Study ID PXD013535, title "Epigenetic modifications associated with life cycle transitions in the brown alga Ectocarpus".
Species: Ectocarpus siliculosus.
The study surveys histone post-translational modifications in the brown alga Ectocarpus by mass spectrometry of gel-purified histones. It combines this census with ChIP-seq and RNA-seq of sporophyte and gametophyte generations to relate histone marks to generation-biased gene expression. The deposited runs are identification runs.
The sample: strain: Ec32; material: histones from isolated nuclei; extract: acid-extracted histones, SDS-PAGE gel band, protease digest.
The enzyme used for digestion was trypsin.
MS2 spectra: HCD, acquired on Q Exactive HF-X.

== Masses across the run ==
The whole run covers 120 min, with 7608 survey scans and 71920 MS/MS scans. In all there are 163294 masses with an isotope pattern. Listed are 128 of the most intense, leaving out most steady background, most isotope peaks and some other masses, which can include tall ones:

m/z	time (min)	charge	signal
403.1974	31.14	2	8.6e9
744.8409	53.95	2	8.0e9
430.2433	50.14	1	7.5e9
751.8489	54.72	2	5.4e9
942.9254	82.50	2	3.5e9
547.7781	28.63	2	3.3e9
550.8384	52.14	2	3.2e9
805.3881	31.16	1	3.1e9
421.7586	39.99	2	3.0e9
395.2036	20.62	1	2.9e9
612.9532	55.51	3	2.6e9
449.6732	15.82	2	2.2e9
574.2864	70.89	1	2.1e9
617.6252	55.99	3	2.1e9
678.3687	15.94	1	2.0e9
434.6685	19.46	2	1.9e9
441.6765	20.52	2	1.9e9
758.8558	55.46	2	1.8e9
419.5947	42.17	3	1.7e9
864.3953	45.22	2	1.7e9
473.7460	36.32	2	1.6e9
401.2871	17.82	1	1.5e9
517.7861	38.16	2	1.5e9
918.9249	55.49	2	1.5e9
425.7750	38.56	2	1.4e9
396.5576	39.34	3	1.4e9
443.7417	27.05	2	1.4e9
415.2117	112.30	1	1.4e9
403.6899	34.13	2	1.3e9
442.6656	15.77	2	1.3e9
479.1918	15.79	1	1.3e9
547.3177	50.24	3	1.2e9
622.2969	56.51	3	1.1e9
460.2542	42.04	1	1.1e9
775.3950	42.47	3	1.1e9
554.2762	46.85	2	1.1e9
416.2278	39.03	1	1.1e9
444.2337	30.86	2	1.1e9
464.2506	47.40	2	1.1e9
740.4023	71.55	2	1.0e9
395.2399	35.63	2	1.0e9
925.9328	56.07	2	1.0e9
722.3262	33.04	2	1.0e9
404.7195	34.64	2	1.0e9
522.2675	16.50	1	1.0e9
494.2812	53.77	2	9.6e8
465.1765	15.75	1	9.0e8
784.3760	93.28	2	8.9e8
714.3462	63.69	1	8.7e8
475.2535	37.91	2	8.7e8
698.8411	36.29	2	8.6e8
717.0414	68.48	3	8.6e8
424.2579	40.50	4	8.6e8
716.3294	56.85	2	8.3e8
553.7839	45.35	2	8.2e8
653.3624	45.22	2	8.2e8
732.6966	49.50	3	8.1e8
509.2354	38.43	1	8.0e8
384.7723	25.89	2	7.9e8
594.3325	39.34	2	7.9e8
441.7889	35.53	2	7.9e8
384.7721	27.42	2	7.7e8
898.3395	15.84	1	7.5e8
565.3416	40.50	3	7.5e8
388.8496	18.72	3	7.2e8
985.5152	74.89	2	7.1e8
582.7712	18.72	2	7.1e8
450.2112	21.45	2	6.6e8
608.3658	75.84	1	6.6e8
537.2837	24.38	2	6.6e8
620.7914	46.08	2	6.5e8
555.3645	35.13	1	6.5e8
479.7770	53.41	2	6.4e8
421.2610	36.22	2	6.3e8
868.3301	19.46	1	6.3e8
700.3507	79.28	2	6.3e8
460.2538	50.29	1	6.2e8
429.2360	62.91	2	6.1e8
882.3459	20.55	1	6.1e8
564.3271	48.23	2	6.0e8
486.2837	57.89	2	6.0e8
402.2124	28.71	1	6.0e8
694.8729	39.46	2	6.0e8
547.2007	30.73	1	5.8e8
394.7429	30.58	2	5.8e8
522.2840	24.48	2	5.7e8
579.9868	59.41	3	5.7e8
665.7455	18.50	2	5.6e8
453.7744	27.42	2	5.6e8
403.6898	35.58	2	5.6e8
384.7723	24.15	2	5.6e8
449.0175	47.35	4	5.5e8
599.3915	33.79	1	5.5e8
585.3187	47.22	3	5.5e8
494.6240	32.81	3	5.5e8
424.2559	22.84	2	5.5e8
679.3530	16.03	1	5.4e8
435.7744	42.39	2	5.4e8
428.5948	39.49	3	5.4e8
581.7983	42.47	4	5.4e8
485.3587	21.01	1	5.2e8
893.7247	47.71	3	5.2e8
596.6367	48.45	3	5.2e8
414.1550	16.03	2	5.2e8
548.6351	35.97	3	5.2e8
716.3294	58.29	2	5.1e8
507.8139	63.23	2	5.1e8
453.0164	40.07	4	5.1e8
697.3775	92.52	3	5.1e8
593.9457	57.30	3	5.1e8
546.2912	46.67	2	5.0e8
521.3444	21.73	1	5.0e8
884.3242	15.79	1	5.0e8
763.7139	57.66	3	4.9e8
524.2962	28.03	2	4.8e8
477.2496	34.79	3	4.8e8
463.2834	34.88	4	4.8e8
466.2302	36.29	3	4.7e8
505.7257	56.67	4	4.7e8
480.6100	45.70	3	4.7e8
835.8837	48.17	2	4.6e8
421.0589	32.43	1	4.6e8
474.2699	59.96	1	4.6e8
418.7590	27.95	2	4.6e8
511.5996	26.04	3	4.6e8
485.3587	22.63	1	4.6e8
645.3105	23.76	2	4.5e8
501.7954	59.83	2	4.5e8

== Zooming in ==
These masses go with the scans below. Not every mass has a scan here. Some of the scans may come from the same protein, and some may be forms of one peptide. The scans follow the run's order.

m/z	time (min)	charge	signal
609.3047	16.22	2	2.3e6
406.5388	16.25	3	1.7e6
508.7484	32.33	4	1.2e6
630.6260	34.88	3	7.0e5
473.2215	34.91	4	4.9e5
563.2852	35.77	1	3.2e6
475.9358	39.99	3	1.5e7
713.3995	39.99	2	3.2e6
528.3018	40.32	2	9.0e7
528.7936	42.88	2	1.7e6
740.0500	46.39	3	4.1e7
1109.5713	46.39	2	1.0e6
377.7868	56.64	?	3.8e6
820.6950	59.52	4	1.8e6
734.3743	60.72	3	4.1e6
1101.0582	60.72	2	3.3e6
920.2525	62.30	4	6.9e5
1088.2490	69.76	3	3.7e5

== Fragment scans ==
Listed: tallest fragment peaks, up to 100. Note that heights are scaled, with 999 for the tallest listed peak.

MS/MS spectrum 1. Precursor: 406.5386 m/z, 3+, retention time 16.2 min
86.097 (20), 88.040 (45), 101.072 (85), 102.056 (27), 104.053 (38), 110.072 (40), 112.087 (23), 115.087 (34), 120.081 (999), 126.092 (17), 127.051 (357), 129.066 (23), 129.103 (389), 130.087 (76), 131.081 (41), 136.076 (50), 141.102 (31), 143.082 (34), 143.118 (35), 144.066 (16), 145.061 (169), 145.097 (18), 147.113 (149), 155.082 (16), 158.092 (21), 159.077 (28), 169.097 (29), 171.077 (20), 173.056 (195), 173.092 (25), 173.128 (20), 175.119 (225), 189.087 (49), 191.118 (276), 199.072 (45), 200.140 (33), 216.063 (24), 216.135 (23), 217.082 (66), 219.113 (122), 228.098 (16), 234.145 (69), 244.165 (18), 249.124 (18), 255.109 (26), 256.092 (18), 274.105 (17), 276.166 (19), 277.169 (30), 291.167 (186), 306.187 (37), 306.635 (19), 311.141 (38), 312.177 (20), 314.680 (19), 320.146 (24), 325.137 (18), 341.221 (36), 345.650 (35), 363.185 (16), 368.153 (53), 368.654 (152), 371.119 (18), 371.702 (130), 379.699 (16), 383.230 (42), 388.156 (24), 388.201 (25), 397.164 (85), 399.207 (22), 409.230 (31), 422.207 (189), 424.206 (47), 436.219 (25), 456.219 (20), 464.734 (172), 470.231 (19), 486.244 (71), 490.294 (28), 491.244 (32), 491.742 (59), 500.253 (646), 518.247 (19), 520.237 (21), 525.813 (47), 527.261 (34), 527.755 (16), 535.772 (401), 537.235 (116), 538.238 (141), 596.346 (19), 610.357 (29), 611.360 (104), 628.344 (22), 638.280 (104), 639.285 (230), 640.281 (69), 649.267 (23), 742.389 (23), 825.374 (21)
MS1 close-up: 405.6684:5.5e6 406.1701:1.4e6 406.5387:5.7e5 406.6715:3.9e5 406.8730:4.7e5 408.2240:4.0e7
Annotated peaks:
- immonium F, 120.081
- y9^2, 500.253
- y10^2, 535.772
- a2, 191.118
- y1, 175.119
- y8^2, 464.734
- y6^2, 371.702
- b2, 219.113
- int AG-CO, 101.072
- y4, 486.244
- y9-NH3^2, 491.742
- immonium H, 110.072
- int AA-CO, 115.087
- int AA, 143.082
- y10-NH3^2, 527.261
- y9-H2O^2, 491.244
- immonium E, 102.056
- y7^2, 436.219
- immonium R-NH3, 112.087
- y6, 742.389
- int AG, 129.066
- y3, 399.207
- y1-NH3, 158.092
- y2, 312.177
- y8-NH3^2, 456.219
- y5^2, 314.680
- y6-NH3^2, 363.185
Interpretation: FAAGENK(+14.02)SSHR
Match probability: 99%

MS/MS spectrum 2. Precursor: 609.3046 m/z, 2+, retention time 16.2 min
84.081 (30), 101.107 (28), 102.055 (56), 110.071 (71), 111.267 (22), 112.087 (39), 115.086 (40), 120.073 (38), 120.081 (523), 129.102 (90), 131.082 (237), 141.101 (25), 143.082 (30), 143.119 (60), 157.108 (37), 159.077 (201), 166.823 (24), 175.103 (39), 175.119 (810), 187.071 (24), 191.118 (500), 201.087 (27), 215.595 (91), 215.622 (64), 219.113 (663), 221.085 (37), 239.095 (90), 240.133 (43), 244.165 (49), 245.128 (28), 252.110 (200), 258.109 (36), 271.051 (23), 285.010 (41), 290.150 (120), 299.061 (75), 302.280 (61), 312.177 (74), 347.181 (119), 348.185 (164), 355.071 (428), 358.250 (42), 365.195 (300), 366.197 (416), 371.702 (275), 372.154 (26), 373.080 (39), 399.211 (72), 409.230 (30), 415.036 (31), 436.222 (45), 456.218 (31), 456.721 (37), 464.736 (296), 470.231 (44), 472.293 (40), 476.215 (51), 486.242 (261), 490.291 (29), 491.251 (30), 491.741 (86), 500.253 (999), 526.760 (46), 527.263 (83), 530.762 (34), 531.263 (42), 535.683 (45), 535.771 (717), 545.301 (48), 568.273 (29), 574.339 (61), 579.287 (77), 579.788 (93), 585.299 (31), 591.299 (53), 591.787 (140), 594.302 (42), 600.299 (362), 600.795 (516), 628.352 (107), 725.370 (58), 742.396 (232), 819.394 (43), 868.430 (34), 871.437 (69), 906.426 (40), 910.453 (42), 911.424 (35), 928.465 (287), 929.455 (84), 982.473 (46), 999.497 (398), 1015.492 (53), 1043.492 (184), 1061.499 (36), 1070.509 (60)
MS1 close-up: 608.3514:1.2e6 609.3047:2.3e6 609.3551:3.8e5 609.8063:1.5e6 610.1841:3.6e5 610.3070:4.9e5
Same neutral mass as scan 1, at another charge and at about the same time. Recurring here: that scan's y3, y4, y6, y6^2, y7^2, y8^2, y9^2 and y10^2.
Annotated peaks:
- y9^2, 500.253
- y1, 175.119
- y10^2, 535.771
- b2, 219.113
- immonium F, 120.081
- precursor-NH3^2, 600.795
- a2, 191.118
- y9, 999.497
- precursor-H2O^2, 600.299
- y8^2, 464.736
- y8, 928.465
- y6^2, 371.702
- y4, 486.242
- y6, 742.396
- int GE-CO, 159.077
- b10, 1043.492
- b3, 290.150
- y5, 628.352
- y9-NH3^2, 491.741
- y10-NH3^2, 527.263
- y2, 312.177
- y3, 399.211
- immonium H, 110.071
- y7, 871.437
- y6-NH3, 725.370
- immonium E, 102.055
- a10, 1015.492
- b5, 476.215
- y10-H2O^2, 526.760
- y9-NH3, 982.473
- y7^2, 436.222
- b8, 819.394
- y8-H2O, 910.453
- b9, 906.426
- int AA-CO, 115.086
- immonium R-NH3, 112.087
- y1-H2O, 157.108
- int AGE, 258.109
- y8-NH3^2, 456.218
- y9-H2O^2, 491.251
- int AA, 143.082
- int AGEN, 372.154
- int GE, 187.071
Interpretation: FAAGENK(+14.02)SSHR
Match probability: 99%

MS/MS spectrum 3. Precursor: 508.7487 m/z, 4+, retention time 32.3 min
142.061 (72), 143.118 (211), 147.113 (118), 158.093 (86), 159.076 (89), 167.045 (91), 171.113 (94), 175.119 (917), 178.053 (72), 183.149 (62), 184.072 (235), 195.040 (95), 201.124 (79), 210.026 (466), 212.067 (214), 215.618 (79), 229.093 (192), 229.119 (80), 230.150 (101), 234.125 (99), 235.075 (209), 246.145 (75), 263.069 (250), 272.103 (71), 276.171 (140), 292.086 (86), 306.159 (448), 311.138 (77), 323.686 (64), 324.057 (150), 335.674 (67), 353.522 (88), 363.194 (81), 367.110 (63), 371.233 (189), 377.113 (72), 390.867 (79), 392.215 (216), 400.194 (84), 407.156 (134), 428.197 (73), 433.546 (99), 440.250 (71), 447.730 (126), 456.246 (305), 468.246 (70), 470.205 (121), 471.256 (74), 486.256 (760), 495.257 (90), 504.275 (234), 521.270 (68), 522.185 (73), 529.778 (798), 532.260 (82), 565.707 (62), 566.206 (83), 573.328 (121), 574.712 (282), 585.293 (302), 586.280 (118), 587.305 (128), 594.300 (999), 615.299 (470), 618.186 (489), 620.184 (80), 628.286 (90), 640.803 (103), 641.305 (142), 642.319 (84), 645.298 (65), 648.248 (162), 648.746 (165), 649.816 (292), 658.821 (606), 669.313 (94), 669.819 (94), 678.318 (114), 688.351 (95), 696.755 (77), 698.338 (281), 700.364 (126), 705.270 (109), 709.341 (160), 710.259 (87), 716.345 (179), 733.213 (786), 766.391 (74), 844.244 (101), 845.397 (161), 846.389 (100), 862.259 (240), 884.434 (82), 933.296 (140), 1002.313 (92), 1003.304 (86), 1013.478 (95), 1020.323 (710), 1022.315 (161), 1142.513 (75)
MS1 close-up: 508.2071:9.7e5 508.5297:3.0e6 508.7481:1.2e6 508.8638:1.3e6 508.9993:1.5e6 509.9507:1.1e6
Annotated peaks:
- y9^2, 594.300
- y1, 175.119
- y8^2, 529.778
- b4, 486.256
- y10^2, 658.821
- b5, 615.299
- y7^2, 456.246
- y9-H2O^2, 585.293
- y10-H2O^2, 649.816
- b6-H2O, 698.338
- y6^2, 392.215
- b3, 371.233
- b6, 716.345
- b7, 845.397
- y11^2, 709.341
- a5, 587.305
- y7-NH3^2, 447.730
- a6, 688.351
- y8^3, 353.522
- y1-NH3, 158.093
- y6-NH3, 766.391
- b4-H2O, 468.246
- y8-NH3^2, 521.270
- y5^2, 323.686
Interpretation: K(+14.02)LDDETEEFQHTRVDR
Match probability: 99%

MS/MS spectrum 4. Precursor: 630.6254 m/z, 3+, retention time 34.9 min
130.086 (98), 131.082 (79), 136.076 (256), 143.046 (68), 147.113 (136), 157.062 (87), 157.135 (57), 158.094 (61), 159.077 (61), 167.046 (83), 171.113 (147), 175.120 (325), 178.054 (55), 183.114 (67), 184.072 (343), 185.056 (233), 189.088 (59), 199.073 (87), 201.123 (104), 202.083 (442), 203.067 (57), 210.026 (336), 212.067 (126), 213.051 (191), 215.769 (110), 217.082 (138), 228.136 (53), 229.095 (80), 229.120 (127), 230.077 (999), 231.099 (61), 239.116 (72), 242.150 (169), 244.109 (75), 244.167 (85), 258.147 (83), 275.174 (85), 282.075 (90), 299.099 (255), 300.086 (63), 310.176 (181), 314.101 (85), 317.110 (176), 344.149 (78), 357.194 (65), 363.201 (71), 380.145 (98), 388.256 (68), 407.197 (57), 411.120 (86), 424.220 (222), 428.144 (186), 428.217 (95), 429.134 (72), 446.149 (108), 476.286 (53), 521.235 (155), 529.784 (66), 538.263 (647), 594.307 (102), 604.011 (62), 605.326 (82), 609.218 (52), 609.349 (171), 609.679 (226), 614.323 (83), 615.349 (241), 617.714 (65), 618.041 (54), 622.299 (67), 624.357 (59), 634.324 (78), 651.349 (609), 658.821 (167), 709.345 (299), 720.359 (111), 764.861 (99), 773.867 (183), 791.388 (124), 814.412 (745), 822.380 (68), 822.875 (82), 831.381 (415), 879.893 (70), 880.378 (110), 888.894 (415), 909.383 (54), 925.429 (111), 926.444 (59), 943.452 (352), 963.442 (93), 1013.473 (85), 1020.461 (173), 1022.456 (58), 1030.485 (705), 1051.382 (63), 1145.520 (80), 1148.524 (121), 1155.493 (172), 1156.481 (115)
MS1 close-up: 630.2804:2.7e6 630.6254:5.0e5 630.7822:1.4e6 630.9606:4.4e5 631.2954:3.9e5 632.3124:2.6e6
Against scan 3, this peptide measures about 142.11 Da lighter. Shared peaks include scan 3's y1, y8^2, y9^2, y10^2 and y11^2. Shifted by that mass: that scan's b3 to 229.120 (b2 here), b4 to 344.149 (b3 here).
Annotated peaks:
- y14^2, 888.894
- y13^2, 831.381
- y1, 175.120
- y11^2, 709.345
- y12^2, 773.867
- y10^2, 658.821
- b2, 229.120
- y14-NH3^2, 880.378
- a2, 201.123
- y9^2, 594.307
- y12-H2O^2, 764.861
- y13-NH3^2, 822.875
- b3, 344.149
- y14-H2O^2, 879.893
- y13-H2O^2, 822.380
- y8^2, 529.784
- y1-NH3, 158.094
Interpretation: LDDETEEFQHTRVDR
Match probability: 99%
Likely also present: NDSEYINNYK (2+, m/z 630.28): y1 147.113, b2 230.077, y2 310.176, b3 317.110, y3 424.220, y4 538.263, b5 609.218, y5 651.349, y6 814.412, y7 943.452, y8 1030.485, y9 1145.520

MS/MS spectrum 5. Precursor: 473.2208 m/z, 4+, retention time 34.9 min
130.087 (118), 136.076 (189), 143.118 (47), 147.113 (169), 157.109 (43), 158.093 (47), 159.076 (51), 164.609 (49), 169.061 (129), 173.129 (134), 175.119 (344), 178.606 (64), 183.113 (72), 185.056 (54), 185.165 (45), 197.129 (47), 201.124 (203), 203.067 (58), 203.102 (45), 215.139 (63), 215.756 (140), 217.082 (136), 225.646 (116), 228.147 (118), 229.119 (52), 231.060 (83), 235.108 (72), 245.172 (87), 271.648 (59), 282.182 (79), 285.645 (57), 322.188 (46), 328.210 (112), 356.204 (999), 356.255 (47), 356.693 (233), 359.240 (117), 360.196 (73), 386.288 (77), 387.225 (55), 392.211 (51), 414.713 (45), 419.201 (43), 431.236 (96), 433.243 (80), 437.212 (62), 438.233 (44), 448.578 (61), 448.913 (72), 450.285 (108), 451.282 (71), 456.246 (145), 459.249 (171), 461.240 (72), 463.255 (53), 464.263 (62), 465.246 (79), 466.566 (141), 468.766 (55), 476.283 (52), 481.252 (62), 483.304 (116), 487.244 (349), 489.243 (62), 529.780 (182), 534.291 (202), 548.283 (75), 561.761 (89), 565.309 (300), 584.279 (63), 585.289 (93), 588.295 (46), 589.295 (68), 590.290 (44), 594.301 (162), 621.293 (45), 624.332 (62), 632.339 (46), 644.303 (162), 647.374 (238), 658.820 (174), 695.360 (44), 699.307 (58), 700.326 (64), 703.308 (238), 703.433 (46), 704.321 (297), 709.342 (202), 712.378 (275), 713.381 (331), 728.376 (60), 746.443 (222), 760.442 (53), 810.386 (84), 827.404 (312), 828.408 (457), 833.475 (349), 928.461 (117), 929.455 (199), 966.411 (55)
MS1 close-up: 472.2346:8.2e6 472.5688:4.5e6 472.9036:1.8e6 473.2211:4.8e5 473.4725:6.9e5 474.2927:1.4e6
The same neutral mass as scan 4, at another charge and at about the same time. Shared peaks include scan 4's b2, y1, y8^2, y9^2, y10^2 and y11^2.
Annotated peaks:
- y1, 175.119
- a2, 201.124
- y11^2, 709.342
- y8^2, 529.780
- y10^2, 658.820
- y9^2, 594.301
- y7^2, 456.246
- y9-H2O^2, 585.289
- b2, 229.119
- y6^2, 392.211
- y1-NH3, 158.093
- y1-H2O, 157.109
Interpretation: LDDETEEFQHTRVDR
Match probability: 90%
Likely also present: RAQMTDFDRFK (3+, m/z 472.23): y1 147.113, b2 228.147, b3 356.204, y3 450.285, b4 487.244, y4 565.309, b5 588.295, y5 712.378, y6 827.404

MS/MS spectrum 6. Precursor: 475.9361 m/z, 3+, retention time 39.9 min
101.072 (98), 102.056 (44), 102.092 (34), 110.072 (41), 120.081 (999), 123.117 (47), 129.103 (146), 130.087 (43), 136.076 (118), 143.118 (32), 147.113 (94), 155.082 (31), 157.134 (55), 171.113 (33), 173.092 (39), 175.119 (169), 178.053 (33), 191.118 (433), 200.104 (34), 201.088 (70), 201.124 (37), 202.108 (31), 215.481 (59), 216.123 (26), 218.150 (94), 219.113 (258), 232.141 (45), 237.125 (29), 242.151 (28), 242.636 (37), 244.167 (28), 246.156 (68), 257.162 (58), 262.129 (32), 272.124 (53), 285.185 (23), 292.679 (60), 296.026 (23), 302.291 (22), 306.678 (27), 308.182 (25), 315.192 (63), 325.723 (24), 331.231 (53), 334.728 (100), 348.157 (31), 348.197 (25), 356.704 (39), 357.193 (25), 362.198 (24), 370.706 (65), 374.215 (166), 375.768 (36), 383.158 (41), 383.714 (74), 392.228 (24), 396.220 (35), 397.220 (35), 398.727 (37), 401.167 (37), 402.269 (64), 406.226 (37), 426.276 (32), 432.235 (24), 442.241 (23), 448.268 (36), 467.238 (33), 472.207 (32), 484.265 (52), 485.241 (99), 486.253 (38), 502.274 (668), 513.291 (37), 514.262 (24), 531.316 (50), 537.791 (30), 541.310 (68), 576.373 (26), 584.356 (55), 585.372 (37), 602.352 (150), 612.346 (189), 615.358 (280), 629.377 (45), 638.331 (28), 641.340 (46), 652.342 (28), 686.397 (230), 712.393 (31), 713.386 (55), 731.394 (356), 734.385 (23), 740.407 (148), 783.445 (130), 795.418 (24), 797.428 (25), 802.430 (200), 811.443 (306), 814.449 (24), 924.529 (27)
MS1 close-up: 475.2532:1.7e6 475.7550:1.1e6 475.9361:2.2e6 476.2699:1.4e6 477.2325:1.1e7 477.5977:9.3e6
Annotated peaks:
- y4, 502.274
- b8, 811.443
- y5, 615.358
- y6, 686.397
- b6, 612.346
- y1, 175.119
- y3, 374.215
- b7, 740.407
- a8, 783.445
- immonium Q, 101.072
- b5, 541.310
- y2, 246.156
- b7^2, 370.706
- a6, 584.356
- y4-H2O, 484.265
- b8^2, 406.226
- b8-H2O^2, 397.220
- int GLA, 242.151
- b6^2, 306.678
- b9, 924.529
- y7-NH3, 797.428
- y5^2, 308.182
- y7, 814.449
- int DRGL, 442.241
Interpretation: VDRGLAQAIQQAR
Match probability: 99%
Likely also present: FAEAEALAK (2+, m/z 475.25): y1 147.113, y2 218.150, b2 219.113, y3 331.231, b3 348.157, y4 402.269, y5 531.316, y6 602.352, y7 731.394, y8 802.430

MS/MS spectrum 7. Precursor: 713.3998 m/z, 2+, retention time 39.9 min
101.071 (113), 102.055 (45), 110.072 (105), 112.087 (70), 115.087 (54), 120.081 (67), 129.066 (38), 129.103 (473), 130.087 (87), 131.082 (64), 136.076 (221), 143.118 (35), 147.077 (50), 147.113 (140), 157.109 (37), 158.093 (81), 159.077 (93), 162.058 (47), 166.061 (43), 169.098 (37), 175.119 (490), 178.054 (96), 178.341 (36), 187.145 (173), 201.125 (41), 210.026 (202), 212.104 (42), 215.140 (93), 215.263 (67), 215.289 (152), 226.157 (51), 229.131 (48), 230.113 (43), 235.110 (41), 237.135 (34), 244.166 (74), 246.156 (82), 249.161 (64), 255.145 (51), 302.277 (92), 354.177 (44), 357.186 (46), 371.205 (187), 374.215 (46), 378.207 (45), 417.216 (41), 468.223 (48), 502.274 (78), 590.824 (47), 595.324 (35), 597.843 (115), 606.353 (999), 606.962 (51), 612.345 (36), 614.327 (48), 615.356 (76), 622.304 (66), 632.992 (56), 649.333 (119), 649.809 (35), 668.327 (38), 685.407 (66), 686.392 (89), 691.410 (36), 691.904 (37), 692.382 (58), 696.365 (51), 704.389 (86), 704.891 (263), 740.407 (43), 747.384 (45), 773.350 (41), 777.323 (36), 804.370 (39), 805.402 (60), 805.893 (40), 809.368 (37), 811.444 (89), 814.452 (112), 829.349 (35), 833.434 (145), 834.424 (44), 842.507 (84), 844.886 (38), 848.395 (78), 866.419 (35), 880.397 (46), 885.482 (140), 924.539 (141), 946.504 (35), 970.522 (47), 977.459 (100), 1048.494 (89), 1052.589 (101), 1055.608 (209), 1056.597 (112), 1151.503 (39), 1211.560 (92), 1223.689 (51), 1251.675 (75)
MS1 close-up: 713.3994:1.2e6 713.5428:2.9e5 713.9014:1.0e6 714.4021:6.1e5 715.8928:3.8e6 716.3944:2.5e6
The same neutral mass as scan 6, at another charge and at about the same time. Shared peaks include scan 6's b9, y1, y2, y3, y4, y5, y6 and y7.
Annotated peaks:
- y11^2, 606.353
- y1, 175.119
- precursor-NH3^2, 704.891
- y10, 1055.608
- b3, 371.205
- b9, 924.539
- y8, 885.482
- y11-NH3^2, 597.843
- immonium Q, 101.071
- y7, 814.452
- b10, 1052.589
- y6, 686.392
- b8, 811.444
- precursor-H2O^2, 704.389
- y2, 246.156
- y1-NH3, 158.093
- y4, 502.274
- y5, 615.356
- b12, 1251.675
- immonium R-NH3, 112.087
- a12, 1223.689
- y2-NH3, 229.131
- b11^2, 590.824
- y3-NH3, 357.186
- y3, 374.215
- b3-NH3, 354.177
- b7, 740.407
- y1-H2O, 157.109
- b6, 612.345
- b6-NH3, 595.324
Interpretation: VDRGLAQAIQQAR
Match probability: 99%

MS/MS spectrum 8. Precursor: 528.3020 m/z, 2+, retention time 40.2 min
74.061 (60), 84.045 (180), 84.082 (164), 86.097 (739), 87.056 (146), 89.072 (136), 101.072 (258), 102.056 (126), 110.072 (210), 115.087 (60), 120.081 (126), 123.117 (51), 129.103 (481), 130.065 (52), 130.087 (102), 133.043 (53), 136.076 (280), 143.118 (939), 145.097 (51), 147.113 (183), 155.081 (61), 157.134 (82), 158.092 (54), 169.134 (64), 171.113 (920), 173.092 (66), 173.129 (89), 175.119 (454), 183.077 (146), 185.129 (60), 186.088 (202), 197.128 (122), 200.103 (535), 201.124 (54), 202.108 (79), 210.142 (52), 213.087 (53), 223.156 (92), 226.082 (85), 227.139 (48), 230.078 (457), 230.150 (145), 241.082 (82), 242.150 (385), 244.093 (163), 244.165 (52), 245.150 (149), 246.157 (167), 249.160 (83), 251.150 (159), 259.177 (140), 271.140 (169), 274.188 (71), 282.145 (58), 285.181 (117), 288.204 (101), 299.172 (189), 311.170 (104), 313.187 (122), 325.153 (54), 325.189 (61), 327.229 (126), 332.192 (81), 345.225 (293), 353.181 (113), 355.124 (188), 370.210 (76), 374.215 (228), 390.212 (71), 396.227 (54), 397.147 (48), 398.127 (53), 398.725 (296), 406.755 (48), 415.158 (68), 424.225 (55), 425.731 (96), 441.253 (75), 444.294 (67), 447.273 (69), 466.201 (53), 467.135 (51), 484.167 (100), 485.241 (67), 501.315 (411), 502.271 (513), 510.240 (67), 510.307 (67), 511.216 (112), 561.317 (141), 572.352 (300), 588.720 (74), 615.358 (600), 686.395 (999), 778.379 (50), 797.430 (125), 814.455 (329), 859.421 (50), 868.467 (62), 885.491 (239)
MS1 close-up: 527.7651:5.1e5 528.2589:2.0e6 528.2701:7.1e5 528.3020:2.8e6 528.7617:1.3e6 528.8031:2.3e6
Compared with scan 7, this peptide measures about 370.20 Da lighter. Recurring here: scan 7's y1, y2, y3, y4, y5, y6, y7 and y8. Shifted by that mass: scan 7's b6 to 242.150 (b3 here), b7 to 370.210 (b4 here).
Annotated peaks:
- y6, 686.395
- a2, 143.118
- b2, 171.113
- immonium L/I, 86.097
- y5, 615.358
- int AQ, 200.103
- y4, 502.271
- y1, 175.119
- b3, 242.150
- y7, 814.455
- immonium Q, 101.072
- y8, 885.491
- y3, 374.215
- immonium Q-NH3, 84.045
- int AQA, 271.140
- y2, 246.157
- y7-NH3, 797.430
- int LAQ, 313.187
- b4-NH3, 353.181
- int LA-CO, 157.134
- b4, 370.210
- y8-NH3, 868.467
- int LA, 185.129
- y1-NH3, 158.092
Interpretation: GLAQAIQQAR
Match probability: 99%

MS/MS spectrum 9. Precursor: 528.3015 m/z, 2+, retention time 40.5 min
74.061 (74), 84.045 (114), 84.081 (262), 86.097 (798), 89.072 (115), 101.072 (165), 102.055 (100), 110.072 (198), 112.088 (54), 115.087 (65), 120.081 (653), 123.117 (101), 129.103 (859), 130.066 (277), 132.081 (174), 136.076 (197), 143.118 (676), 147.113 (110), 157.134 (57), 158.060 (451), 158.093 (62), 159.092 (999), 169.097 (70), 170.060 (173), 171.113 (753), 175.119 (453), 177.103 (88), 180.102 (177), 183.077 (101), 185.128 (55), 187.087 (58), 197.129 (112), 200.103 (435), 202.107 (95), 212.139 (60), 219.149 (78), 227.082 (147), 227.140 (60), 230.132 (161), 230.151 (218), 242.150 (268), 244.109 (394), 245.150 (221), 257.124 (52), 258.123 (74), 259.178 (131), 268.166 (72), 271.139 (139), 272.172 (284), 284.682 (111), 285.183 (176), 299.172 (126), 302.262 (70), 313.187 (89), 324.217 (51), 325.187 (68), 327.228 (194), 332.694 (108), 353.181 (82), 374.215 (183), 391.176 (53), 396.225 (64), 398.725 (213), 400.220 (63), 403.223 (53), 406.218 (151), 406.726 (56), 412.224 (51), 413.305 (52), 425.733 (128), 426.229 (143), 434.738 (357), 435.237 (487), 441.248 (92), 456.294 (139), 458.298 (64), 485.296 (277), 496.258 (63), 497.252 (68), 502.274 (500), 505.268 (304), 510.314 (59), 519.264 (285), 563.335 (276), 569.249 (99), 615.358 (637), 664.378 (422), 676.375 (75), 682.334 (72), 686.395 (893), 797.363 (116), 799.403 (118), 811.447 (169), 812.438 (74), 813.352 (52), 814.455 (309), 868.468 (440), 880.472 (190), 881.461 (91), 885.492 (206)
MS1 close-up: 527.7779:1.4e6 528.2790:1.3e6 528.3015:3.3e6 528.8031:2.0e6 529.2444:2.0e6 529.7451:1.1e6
Same precursor as scan 8 and at about the same time. The peaks in common include scan 8's b3, y1, y3, y4, y5, y6, y7 and y8.
Annotated peaks:
- y6, 686.395
- immonium L/I, 86.097
- b2, 171.113
- a2, 143.118
- y5, 615.358
- y4, 502.274
- y1, 175.119
- y8-NH3, 868.468
- b7-H2O, 664.378
- y8-NH3^2, 434.738
- y7, 814.455
- b3, 242.150
- y8, 885.492
- y3, 374.215
- immonium Q, 101.072
- int AQA, 271.139
- immonium Q-NH3, 84.045
- b5, 441.248
- int LAQ, 313.187
- b4-NH3, 353.181
- y1-NH3, 158.093
- immonium R-NH3, 112.088
Interpretation: GLAQAIQQAR
Match probability: 99%
Likely also present: WGFTKYPR (2+, m/z 527.78): b2 244.109, y2 272.172, b3 391.176, y3 435.237, y4 563.335, y6 811.447

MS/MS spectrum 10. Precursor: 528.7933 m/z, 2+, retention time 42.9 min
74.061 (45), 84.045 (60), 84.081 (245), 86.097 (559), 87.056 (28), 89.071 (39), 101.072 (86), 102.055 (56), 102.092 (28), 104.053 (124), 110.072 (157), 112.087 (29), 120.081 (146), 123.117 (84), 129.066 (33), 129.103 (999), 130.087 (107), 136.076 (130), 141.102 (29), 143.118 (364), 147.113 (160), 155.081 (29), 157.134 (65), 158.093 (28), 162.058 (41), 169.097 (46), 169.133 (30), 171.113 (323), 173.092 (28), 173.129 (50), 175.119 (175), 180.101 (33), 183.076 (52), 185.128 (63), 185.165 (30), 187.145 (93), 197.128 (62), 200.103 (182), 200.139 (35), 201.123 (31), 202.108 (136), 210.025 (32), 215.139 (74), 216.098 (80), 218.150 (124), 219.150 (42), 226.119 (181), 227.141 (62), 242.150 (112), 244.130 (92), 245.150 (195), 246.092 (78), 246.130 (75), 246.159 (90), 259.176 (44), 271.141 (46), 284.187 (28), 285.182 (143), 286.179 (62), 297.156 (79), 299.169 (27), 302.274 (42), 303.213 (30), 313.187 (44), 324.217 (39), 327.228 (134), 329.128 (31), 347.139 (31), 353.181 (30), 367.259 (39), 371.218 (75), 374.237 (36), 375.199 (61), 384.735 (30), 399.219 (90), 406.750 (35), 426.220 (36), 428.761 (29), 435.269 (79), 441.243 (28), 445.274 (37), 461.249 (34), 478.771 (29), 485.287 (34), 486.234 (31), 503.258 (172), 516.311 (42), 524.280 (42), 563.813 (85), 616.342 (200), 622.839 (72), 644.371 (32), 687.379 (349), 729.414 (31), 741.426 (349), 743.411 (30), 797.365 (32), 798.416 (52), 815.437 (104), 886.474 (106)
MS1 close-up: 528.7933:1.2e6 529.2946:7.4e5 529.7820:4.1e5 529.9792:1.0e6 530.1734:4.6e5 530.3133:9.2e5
Compared with scan 8, this peptide measures about 0.98 Da heavier. Recurring here: scan 8's b2, b3, y1 and y2. Moved by the same mass: scan 8's y3 to 375.199, y4 to 503.258, y5 to 616.342, y6 to 687.379, y7 to 815.437.
Annotated peaks:
- immonium L/I, 86.097
- a2, 143.118
- y6, 687.379
- b2, 171.113
- y5, 616.342
- y1, 175.119
- y4, 503.258
- b3, 242.150
- y8, 886.474
- y7, 815.437
- y2, 246.159
- immonium Q, 101.072
- y3, 375.199
- immonium Q-NH3, 84.045
- y7-NH3, 798.416
- int AQA, 271.141
- int LAQ, 313.187
- y4-NH3, 486.234
- b4-NH3, 353.181
- immonium R-NH3, 112.087
- b5, 441.243
- y1-NH3, 158.093
Interpretation: GLAQAIQQ(+0.98)AR
Match probability: 98%

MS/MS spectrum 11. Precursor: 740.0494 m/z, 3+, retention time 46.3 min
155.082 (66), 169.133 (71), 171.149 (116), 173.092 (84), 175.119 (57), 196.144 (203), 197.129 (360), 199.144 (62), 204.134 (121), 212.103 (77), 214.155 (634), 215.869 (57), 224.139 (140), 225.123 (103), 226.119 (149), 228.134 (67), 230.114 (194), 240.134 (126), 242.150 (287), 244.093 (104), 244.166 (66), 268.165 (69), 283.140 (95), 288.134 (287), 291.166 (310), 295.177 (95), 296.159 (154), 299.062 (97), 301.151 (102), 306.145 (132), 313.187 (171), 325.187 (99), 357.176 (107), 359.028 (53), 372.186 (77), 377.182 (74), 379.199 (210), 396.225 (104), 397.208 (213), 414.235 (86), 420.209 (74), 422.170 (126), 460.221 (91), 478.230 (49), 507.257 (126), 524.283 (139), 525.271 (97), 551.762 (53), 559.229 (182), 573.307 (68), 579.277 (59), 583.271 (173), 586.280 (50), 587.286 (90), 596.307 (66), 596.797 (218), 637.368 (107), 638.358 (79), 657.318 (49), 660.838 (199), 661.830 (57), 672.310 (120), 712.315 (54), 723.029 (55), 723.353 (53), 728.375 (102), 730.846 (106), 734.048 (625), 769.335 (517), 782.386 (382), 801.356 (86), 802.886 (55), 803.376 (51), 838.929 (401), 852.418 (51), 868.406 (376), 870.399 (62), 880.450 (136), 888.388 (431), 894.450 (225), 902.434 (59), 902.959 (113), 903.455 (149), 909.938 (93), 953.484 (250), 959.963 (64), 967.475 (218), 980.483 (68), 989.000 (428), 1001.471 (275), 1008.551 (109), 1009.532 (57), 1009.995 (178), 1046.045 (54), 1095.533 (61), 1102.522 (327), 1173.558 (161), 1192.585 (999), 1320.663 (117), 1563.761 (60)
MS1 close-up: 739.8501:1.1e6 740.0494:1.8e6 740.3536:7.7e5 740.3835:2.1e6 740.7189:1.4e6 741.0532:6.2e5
Annotated peaks:
- y11, 1192.585
- a2, 214.155
- precursor-H2O^3, 734.048
- y7, 769.335
- y18^2, 989.000
- y15^2, 838.929
- y14^2, 782.386
- y8, 868.406
- y3, 291.166
- b2, 242.150
- y17^2, 953.484
- y16-NH3^2, 894.450
- y11^2, 596.797
- y9, 967.475
- b4-NH3, 397.208
- y12^2, 660.838
- int TQ, 230.114
- y5, 583.271
- b3, 313.187
- b3-NH3, 296.159
- int PQ, 226.119
- y16^2 iso1, 903.455
- b2-H2O, 224.139
- b5-H2O, 524.283
- b8-H2O, 880.450
- y2, 204.134
- int VV-CO, 171.149
- y16^2, 902.959
- b9-H2O, 1008.551
- b6-H2O, 637.368
- int INE, 357.176
- b4-H2O, 396.225
- int NE, 244.093
- b2-NH3, 225.123
- int ATQ, 301.151
- int PQV, 325.187
- b5-NH3, 525.271
- int ATQ-H2O, 283.140
- b3-H2O, 295.177
- b4, 414.235
- int AT, 173.092
- b6-NH3, 638.358
- int NEK, 372.186
- int TQ-H2O, 212.103
- y4, 420.209
- y18-NH3^2, 980.483
- int IN, 228.134
- int AT-H2O, 155.082
- int VV, 199.144
- y10, 1095.533
- y14, 1563.761
- b9-NH3, 1009.532
- y6, 712.315
Interpretation: QLATQINEKPQVVGEYESGK
Match probability: 99%

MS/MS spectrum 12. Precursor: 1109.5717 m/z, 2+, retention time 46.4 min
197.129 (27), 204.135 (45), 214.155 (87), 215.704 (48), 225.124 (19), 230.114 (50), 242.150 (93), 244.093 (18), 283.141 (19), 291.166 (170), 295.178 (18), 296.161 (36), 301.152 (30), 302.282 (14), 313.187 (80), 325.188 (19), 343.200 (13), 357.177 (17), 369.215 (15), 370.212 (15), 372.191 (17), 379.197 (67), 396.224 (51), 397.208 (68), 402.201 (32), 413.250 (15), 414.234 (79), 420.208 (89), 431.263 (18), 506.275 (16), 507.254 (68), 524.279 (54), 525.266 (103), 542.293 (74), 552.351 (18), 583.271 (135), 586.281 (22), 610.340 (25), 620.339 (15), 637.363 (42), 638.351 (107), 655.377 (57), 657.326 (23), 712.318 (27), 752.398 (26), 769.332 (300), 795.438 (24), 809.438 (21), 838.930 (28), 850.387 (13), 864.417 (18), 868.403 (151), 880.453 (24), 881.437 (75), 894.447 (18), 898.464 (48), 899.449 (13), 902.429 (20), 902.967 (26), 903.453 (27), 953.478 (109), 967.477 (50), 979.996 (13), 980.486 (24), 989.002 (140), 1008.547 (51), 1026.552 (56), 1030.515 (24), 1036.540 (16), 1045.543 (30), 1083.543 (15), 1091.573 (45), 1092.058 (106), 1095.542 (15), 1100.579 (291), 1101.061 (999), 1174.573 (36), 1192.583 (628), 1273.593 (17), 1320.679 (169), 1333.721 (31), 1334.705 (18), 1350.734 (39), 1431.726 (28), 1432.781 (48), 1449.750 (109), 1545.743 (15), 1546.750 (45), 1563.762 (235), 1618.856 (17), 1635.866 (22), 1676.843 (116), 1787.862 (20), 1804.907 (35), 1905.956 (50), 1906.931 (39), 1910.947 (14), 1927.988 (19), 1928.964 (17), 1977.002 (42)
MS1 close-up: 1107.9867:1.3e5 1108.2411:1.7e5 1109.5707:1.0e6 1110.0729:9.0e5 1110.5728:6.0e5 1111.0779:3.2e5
The same neutral mass as scan 11, in a different charge state and at about the same time. Recurring here: scan 11's y9, y10, y11, y14, y15^2, y16^2, y17^2 and y18^2.
Annotated peaks:
- precursor-NH3^2, 1101.061
- y11, 1192.583
- y7, 769.332
- precursor-H2O^2, 1100.579
- y14, 1563.762
- y3, 291.166
- y12, 1320.679
- y8, 868.403
- y18^2, 989.002
- y5, 583.271
- y15, 1676.843
- y17^2, 953.478
- b6-NH3, 638.351
- b5-NH3, 525.266
- b2, 242.150
- y4, 420.208
- a2, 214.155
- b3, 313.187
- b4, 414.234
- b8-NH3, 881.437
- b5, 542.293
- b4-NH3, 397.208
- b6, 655.377
- b9, 1026.552
- b5-H2O, 524.279
- b9-H2O, 1008.547
- b4-H2O, 396.224
- y9, 967.477
- y17, 1905.956
- int TQ, 230.114
- b8, 898.464
- b13-NH3, 1432.781
- y14-NH3, 1546.750
- y2, 204.135
- y18, 1977.002
- b6-H2O, 637.363
- b12, 1350.734
- b3-NH3, 296.161
- y11-H2O, 1174.573
- y16, 1804.907
- y4-H2O, 402.201
- b12-NH3, 1333.721
- int ATQ, 301.152
- y19^2, 1045.543
- y13-H2O, 1431.726
- y15^2, 838.930
- y6, 712.318
- b7-NH3, 752.398
- y16^2, 902.967
- b8-H2O, 880.453
- y18-NH3^2, 980.486
- b15, 1635.866
- b15-H2O^2, 809.438
- y16-NH3, 1787.862
- int PQV, 325.188
- int ATQ-H2O, 283.141
- b2-NH3, 225.124
- b17, 1927.988
- b3-H2O, 295.178
- y16-NH3^2, 894.447
- int NE, 244.093
- int INE, 357.177
- int NEK, 372.191
- b15-NH3, 1618.856
- y19-H2O^2, 1036.540
- y14-H2O, 1545.743
- y10, 1095.542
- b17-NH3, 1910.947
- y18-H2O^2, 979.996
- int TQI, 343.200
- y8-H2O, 850.387
Interpretation: QLATQINEKPQVVGEYESGK
Match probability: 99%

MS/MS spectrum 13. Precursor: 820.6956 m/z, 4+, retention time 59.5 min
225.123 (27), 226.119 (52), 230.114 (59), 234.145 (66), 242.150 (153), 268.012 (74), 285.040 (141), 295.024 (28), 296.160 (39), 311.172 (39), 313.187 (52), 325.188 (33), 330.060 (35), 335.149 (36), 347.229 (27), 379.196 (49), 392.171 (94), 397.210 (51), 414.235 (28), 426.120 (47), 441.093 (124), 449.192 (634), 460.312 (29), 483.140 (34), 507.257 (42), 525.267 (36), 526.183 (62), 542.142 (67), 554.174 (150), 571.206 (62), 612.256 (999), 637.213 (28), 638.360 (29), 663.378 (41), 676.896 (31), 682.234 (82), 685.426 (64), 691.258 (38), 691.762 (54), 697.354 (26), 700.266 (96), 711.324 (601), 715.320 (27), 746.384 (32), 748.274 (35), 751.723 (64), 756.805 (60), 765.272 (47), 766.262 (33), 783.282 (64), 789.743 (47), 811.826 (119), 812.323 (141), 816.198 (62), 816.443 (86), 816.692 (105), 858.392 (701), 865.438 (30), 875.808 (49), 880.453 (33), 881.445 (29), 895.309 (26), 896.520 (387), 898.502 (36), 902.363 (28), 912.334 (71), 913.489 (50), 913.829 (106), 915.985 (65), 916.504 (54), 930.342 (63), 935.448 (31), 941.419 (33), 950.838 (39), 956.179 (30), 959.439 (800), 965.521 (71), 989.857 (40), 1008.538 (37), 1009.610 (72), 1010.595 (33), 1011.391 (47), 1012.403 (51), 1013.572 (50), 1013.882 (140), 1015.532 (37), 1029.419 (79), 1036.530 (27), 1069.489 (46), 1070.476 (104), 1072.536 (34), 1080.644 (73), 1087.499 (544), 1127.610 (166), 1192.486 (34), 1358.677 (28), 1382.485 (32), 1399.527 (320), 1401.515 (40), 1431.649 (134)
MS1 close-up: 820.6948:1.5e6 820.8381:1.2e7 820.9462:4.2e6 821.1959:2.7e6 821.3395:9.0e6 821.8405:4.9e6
Against scan 12, the neutral mass is about 1061.62 Da heavier. The peaks in common include that scan's b2, b3 and b4.
Annotated peaks:
- y8, 896.520
- y21^2, 1127.610
- b2, 242.150
- y25^3 iso1, 913.829
- precursor-NH3^4 iso1, 816.692
- precursor-NH3^4, 816.443
- y10, 1080.644
- y9, 1009.610
- y18^2, 965.521
- y2, 234.145
- y17^2, 915.985
- y6, 685.426
- precursor-H2O^4, 816.198
- b3, 313.187
- b4-NH3, 397.210
- y25^3, 913.489
- y24^3, 875.808
- y27^3, 989.857
- b3-NH3, 296.160
- b5-NH3, 525.267
- b8-H2O, 880.453
- y13^2, 676.896
- y26^3, 956.179
- y4, 460.312
- b8-NH3, 881.445
- b4, 414.235
- y3, 347.229
- b2-NH3, 225.123
Interpretation: QLATQINEKPQVVGEYESGKAIPNPQLISK
Match probability: 99%

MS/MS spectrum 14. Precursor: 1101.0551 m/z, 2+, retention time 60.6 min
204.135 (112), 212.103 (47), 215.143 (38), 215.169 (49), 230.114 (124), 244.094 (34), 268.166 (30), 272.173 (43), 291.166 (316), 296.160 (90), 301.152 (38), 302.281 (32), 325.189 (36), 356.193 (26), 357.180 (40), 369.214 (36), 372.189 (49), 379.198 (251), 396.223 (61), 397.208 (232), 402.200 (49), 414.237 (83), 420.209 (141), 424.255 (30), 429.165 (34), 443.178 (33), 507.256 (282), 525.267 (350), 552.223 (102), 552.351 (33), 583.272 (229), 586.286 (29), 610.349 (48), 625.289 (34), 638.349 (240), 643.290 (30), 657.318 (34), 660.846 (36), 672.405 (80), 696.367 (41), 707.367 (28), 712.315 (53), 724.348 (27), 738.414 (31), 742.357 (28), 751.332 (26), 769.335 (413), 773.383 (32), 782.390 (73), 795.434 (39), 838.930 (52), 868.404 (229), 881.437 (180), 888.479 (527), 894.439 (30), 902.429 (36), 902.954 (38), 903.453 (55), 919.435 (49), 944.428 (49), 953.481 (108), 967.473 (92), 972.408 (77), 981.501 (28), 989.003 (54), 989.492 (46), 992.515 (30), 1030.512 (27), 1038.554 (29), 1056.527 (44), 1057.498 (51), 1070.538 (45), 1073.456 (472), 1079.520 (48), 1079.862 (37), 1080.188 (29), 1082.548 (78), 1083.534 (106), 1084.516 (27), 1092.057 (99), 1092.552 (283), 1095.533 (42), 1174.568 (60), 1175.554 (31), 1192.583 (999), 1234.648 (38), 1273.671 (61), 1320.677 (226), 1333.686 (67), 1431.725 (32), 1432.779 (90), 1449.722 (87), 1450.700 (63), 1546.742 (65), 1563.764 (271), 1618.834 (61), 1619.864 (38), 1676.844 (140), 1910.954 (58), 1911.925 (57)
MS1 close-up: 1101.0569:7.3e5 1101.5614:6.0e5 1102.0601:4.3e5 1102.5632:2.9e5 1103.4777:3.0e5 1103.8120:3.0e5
Against scan 11, the neutral mass is about 17.03 Da lighter. Shared peaks include that scan's y11, y12^2, y14, y14^2, y15^2, y16^2, y17^2 and y18^2. Shifted by that mass: scan 11's b3 to 296.160, b4 to 397.208.
Annotated peaks:
- y11, 1192.583
- y7, 769.335
- b5, 525.267
- y3, 291.166
- precursor-NH3^2, 1092.552
- b5-H2O, 507.256
- y14, 1563.764
- b4-H2O, 379.198
- b6, 638.349
- b4, 397.208
- y8, 868.404
- y5, 583.272
- y12, 1320.677
- b8, 881.437
- y4, 420.209
- y15, 1676.844
- int TQ, 230.114
- y2, 204.135
- y17^2, 953.481
- precursor-H2O^2, 1092.057
- y9, 967.473
- b13, 1432.779
- b3, 296.160
- y13, 1449.722
- int LATQ, 414.237
- y14^2, 782.390
- y14-NH3, 1546.742
- b15, 1618.834
- y11-H2O, 1174.568
- b17, 1910.954
- y16^2 iso1, 903.453
- y18^2, 989.003
- y6, 712.315
- y15^2, 838.930
- y4-H2O, 402.200
- int NEK, 372.189
- int TQ-H2O, 212.103
- y10, 1095.533
- int INE, 357.180
- y16^2, 902.954
- int ATQ, 301.152
- b11, 1234.648
- int PQV, 325.189
- y12^2, 660.846
- a4, 369.214
- int NE, 244.094
- y14-H2O^2, 773.383
- y11-NH3, 1175.554
- y16-NH3^2, 894.439
- a3, 268.166
- int PQVV, 424.255
- y7-H2O, 751.332
- int QIN, 356.193
Interpretation: (-17.03)-QLATQINEKPQVVGEYESGK
Match probability: 99%

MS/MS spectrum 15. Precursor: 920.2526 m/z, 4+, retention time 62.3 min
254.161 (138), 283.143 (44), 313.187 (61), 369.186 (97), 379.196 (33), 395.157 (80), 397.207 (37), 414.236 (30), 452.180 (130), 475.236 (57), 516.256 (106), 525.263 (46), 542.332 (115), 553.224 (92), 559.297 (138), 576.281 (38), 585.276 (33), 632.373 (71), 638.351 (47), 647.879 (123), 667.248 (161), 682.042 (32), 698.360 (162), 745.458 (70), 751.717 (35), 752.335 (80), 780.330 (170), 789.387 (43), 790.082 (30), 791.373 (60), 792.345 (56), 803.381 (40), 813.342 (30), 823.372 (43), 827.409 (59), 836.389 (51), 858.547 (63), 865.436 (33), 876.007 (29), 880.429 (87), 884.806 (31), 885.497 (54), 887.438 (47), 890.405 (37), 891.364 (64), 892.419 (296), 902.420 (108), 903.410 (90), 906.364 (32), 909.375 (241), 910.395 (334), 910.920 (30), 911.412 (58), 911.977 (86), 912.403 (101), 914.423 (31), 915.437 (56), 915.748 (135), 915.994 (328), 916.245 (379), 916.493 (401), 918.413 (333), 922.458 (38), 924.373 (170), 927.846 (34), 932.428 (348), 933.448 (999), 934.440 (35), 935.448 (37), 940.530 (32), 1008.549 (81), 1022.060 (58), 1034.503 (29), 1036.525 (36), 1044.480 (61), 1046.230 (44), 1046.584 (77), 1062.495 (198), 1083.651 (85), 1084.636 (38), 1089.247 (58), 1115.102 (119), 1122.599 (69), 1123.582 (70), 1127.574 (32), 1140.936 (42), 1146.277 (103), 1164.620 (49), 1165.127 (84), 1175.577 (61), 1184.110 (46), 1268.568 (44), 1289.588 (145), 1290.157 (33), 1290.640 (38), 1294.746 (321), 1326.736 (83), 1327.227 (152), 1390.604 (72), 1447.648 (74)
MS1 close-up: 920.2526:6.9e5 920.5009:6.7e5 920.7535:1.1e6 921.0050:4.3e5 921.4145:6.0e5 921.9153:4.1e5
Compared with scan 13, the neutral mass is about 398.23 Da heavier. Shared peaks include that scan's b3 and b4. Shifted by that mass: that scan's y2 to 632.373 (y5 here), y3 to 745.458 (y6 here), y4 to 858.547 (y7 here), y6 to 1083.651 (y9 here), y8 to 1294.746 (y11 here).
Annotated peaks:
- precursor-NH3^4 iso2, 916.493
- precursor-NH3^4 iso1, 916.245
- precursor-NH3^4, 915.994
- y11, 1294.746
- y24^2 iso1, 1327.227
- precursor-H2O^4, 915.748
- y11^2, 647.879
- y20^2, 1115.102
- y9^2, 542.332
- y31^3, 1146.277
- y9, 1083.651
- y21^2 iso1, 1165.127
- y24^2, 1326.736
- y27^3, 1008.549
- y5, 632.373
- y6, 745.458
- y30^3, 1122.599
- y7, 858.547
- b3, 313.187
- y18^2, 1022.060
- y21^2, 1164.620
- b6-NH3, 638.351
- b22-NH3^2, 1184.110
- b5-NH3, 525.263
- y28^3, 1046.230
- b4-NH3, 397.207
- b19^2, 1036.525
- y17^2, 940.530
- b21-NH3^2, 1127.574
- y24^3, 884.806
- b4, 414.236
- y16^2, 876.007
Interpretation: QLATQINEKPQVVGEYESGKAIPNPQLISKLER
Match probability: 99%

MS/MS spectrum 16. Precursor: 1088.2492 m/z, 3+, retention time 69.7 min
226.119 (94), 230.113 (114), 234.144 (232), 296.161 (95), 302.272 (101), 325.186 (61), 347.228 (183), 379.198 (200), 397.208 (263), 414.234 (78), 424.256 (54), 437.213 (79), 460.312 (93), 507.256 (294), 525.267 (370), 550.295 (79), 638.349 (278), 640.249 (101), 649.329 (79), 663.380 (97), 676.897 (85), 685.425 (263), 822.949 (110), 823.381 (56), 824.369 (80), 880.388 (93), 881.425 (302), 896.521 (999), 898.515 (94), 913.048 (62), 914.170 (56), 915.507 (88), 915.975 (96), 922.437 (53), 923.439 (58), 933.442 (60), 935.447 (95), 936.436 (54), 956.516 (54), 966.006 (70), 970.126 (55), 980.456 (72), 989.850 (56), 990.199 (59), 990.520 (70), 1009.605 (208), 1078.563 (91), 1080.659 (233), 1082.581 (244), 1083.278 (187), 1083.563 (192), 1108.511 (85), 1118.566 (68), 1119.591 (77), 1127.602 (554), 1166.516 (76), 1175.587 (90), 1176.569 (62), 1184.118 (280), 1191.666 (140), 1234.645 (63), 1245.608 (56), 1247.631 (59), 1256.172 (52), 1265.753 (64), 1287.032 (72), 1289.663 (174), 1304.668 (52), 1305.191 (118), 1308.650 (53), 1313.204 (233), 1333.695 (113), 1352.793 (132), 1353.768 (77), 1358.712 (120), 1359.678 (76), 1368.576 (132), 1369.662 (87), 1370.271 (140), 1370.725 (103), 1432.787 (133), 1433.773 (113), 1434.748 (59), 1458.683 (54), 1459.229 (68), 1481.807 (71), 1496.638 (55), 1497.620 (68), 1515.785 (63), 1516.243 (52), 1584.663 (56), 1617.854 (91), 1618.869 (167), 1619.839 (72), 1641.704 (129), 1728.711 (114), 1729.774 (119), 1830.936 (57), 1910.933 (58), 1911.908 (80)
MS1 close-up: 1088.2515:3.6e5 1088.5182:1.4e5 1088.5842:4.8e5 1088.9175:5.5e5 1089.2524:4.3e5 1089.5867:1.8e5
Compared with scan 13, the neutral mass is about 17.03 Da lighter. Recurring here: that scan's y4, y6, y8, y9, y10, y13^2, y17^2 and y21^2. Shifted by that mass: that scan's b3 to 296.161, b4 to 397.208.
Annotated peaks:
- y8, 896.521
- y21^2, 1127.602
- b5, 525.267
- b8, 881.425
- b5-H2O, 507.256
- b22^2, 1184.118
- b6, 638.349
- b4, 397.208
- y6, 685.425
- precursor-NH3^3, 1082.581
- y24^2, 1313.204
- y10, 1080.659
- y2, 234.144
- y9, 1009.605
- b4-H2O, 379.198
- y3, 347.228
- b24^2, 1289.663
- b15, 1618.869
- y22^2, 1191.666
- b13, 1432.787
- y13, 1352.793
- int TQ, 230.113
- y26^2, 1433.773
- b12, 1333.695
- y15^2, 822.949
- int PNPQLI, 663.380
- y17^2, 915.975
- b3, 296.161
- int PQ, 226.119
- y4, 460.312
- b22-NH3^2, 1175.587
- y13^2, 676.897
- int PNPQL, 550.295
- int PNPQ, 437.213
- int LATQ, 414.234
- y14, 1481.807
- b21-H2O^2, 1118.566
- y12, 1265.753
- b11, 1234.645
- int PQV, 325.186
- b17, 1910.933
- y17, 1830.936
- y18-H2O^2, 956.516
- int PQVV, 424.256
- y24-NH3^2, 1304.668
- y23^2, 1256.172
Interpretation: (-17.03)-QLATQINEKPQVVGEYESGKAIPNPQLISK
Match probability: 99%

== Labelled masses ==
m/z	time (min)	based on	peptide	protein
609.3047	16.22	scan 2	FAAGENK(+14.02)SSHR	Flagellar associated protein, transcriptional coactivator-like protein (D8LR14)
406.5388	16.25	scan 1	FAAGENK(+14.02)SSHR	Flagellar associated protein, transcriptional coactivator-like protein (D8LR14)
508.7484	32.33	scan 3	K(+14.02)LDDETEEFQHTRVDR	Flagellar associated protein, transcriptional coactivator-like protein (D8LR14)
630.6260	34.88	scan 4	LDDETEEFQHTRVDR	Flagellar associated protein, transcriptional coactivator-like protein (D8LR14)
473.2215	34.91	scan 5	LDDETEEFQHTRVDR	Flagellar associated protein, transcriptional coactivator-like protein (D8LR14)
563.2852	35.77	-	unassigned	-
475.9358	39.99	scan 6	VDRGLAQAIQQAR	Flagellar associated protein, transcriptional coactivator-like protein (D8LR14)
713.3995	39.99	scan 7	VDRGLAQAIQQAR	Flagellar associated protein, transcriptional coactivator-like protein (D8LR14)
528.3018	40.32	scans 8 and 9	GLAQAIQQAR	Flagellar associated protein, transcriptional coactivator-like protein (D8LR14)
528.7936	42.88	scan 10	GLAQAIQQ(+0.98)AR	Flagellar associated protein, transcriptional coactivator-like protein (D8LR14)
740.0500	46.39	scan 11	QLATQINEKPQVVGEYESGK	Flagellar associated protein, transcriptional coactivator-like protein (D8LR14)
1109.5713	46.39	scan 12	QLATQINEKPQVVGEYESGK	Flagellar associated protein, transcriptional coactivator-like protein (D8LR14)
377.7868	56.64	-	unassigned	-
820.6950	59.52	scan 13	QLATQINEKPQVVGEYESGKAIPNPQLISK	Flagellar associated protein, transcriptional coactivator-like protein (D8LR14)
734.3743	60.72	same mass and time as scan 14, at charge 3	(-17.03)-QLATQINEKPQVVGEYESGK	Flagellar associated protein, transcriptional coactivator-like protein (D8LR14)
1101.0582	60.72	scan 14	(-17.03)-QLATQINEKPQVVGEYESGK	Flagellar associated protein, transcriptional coactivator-like protein (D8LR14)
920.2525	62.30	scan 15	QLATQINEKPQVVGEYESGKAIPNPQLISKLER	Flagellar associated protein, transcriptional coactivator-like protein (D8LR14)
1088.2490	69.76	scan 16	(-17.03)-QLATQINEKPQVVGEYESGKAIPNPQLISK	Flagellar associated protein, transcriptional coactivator-like protein (D8LR14)

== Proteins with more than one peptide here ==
- Scans 1, 2, 3, 4, 5, 6, 7, 8, 9, 10, 11, 12, 13, 14, 15 and 16: 8 peptides of Flagellar associated protein, transcriptional coactivator-like protein (Esi_0061_0121, D8LR14). These scans cover residues 41-51, 58-83 and 92-124 of its 139 residues.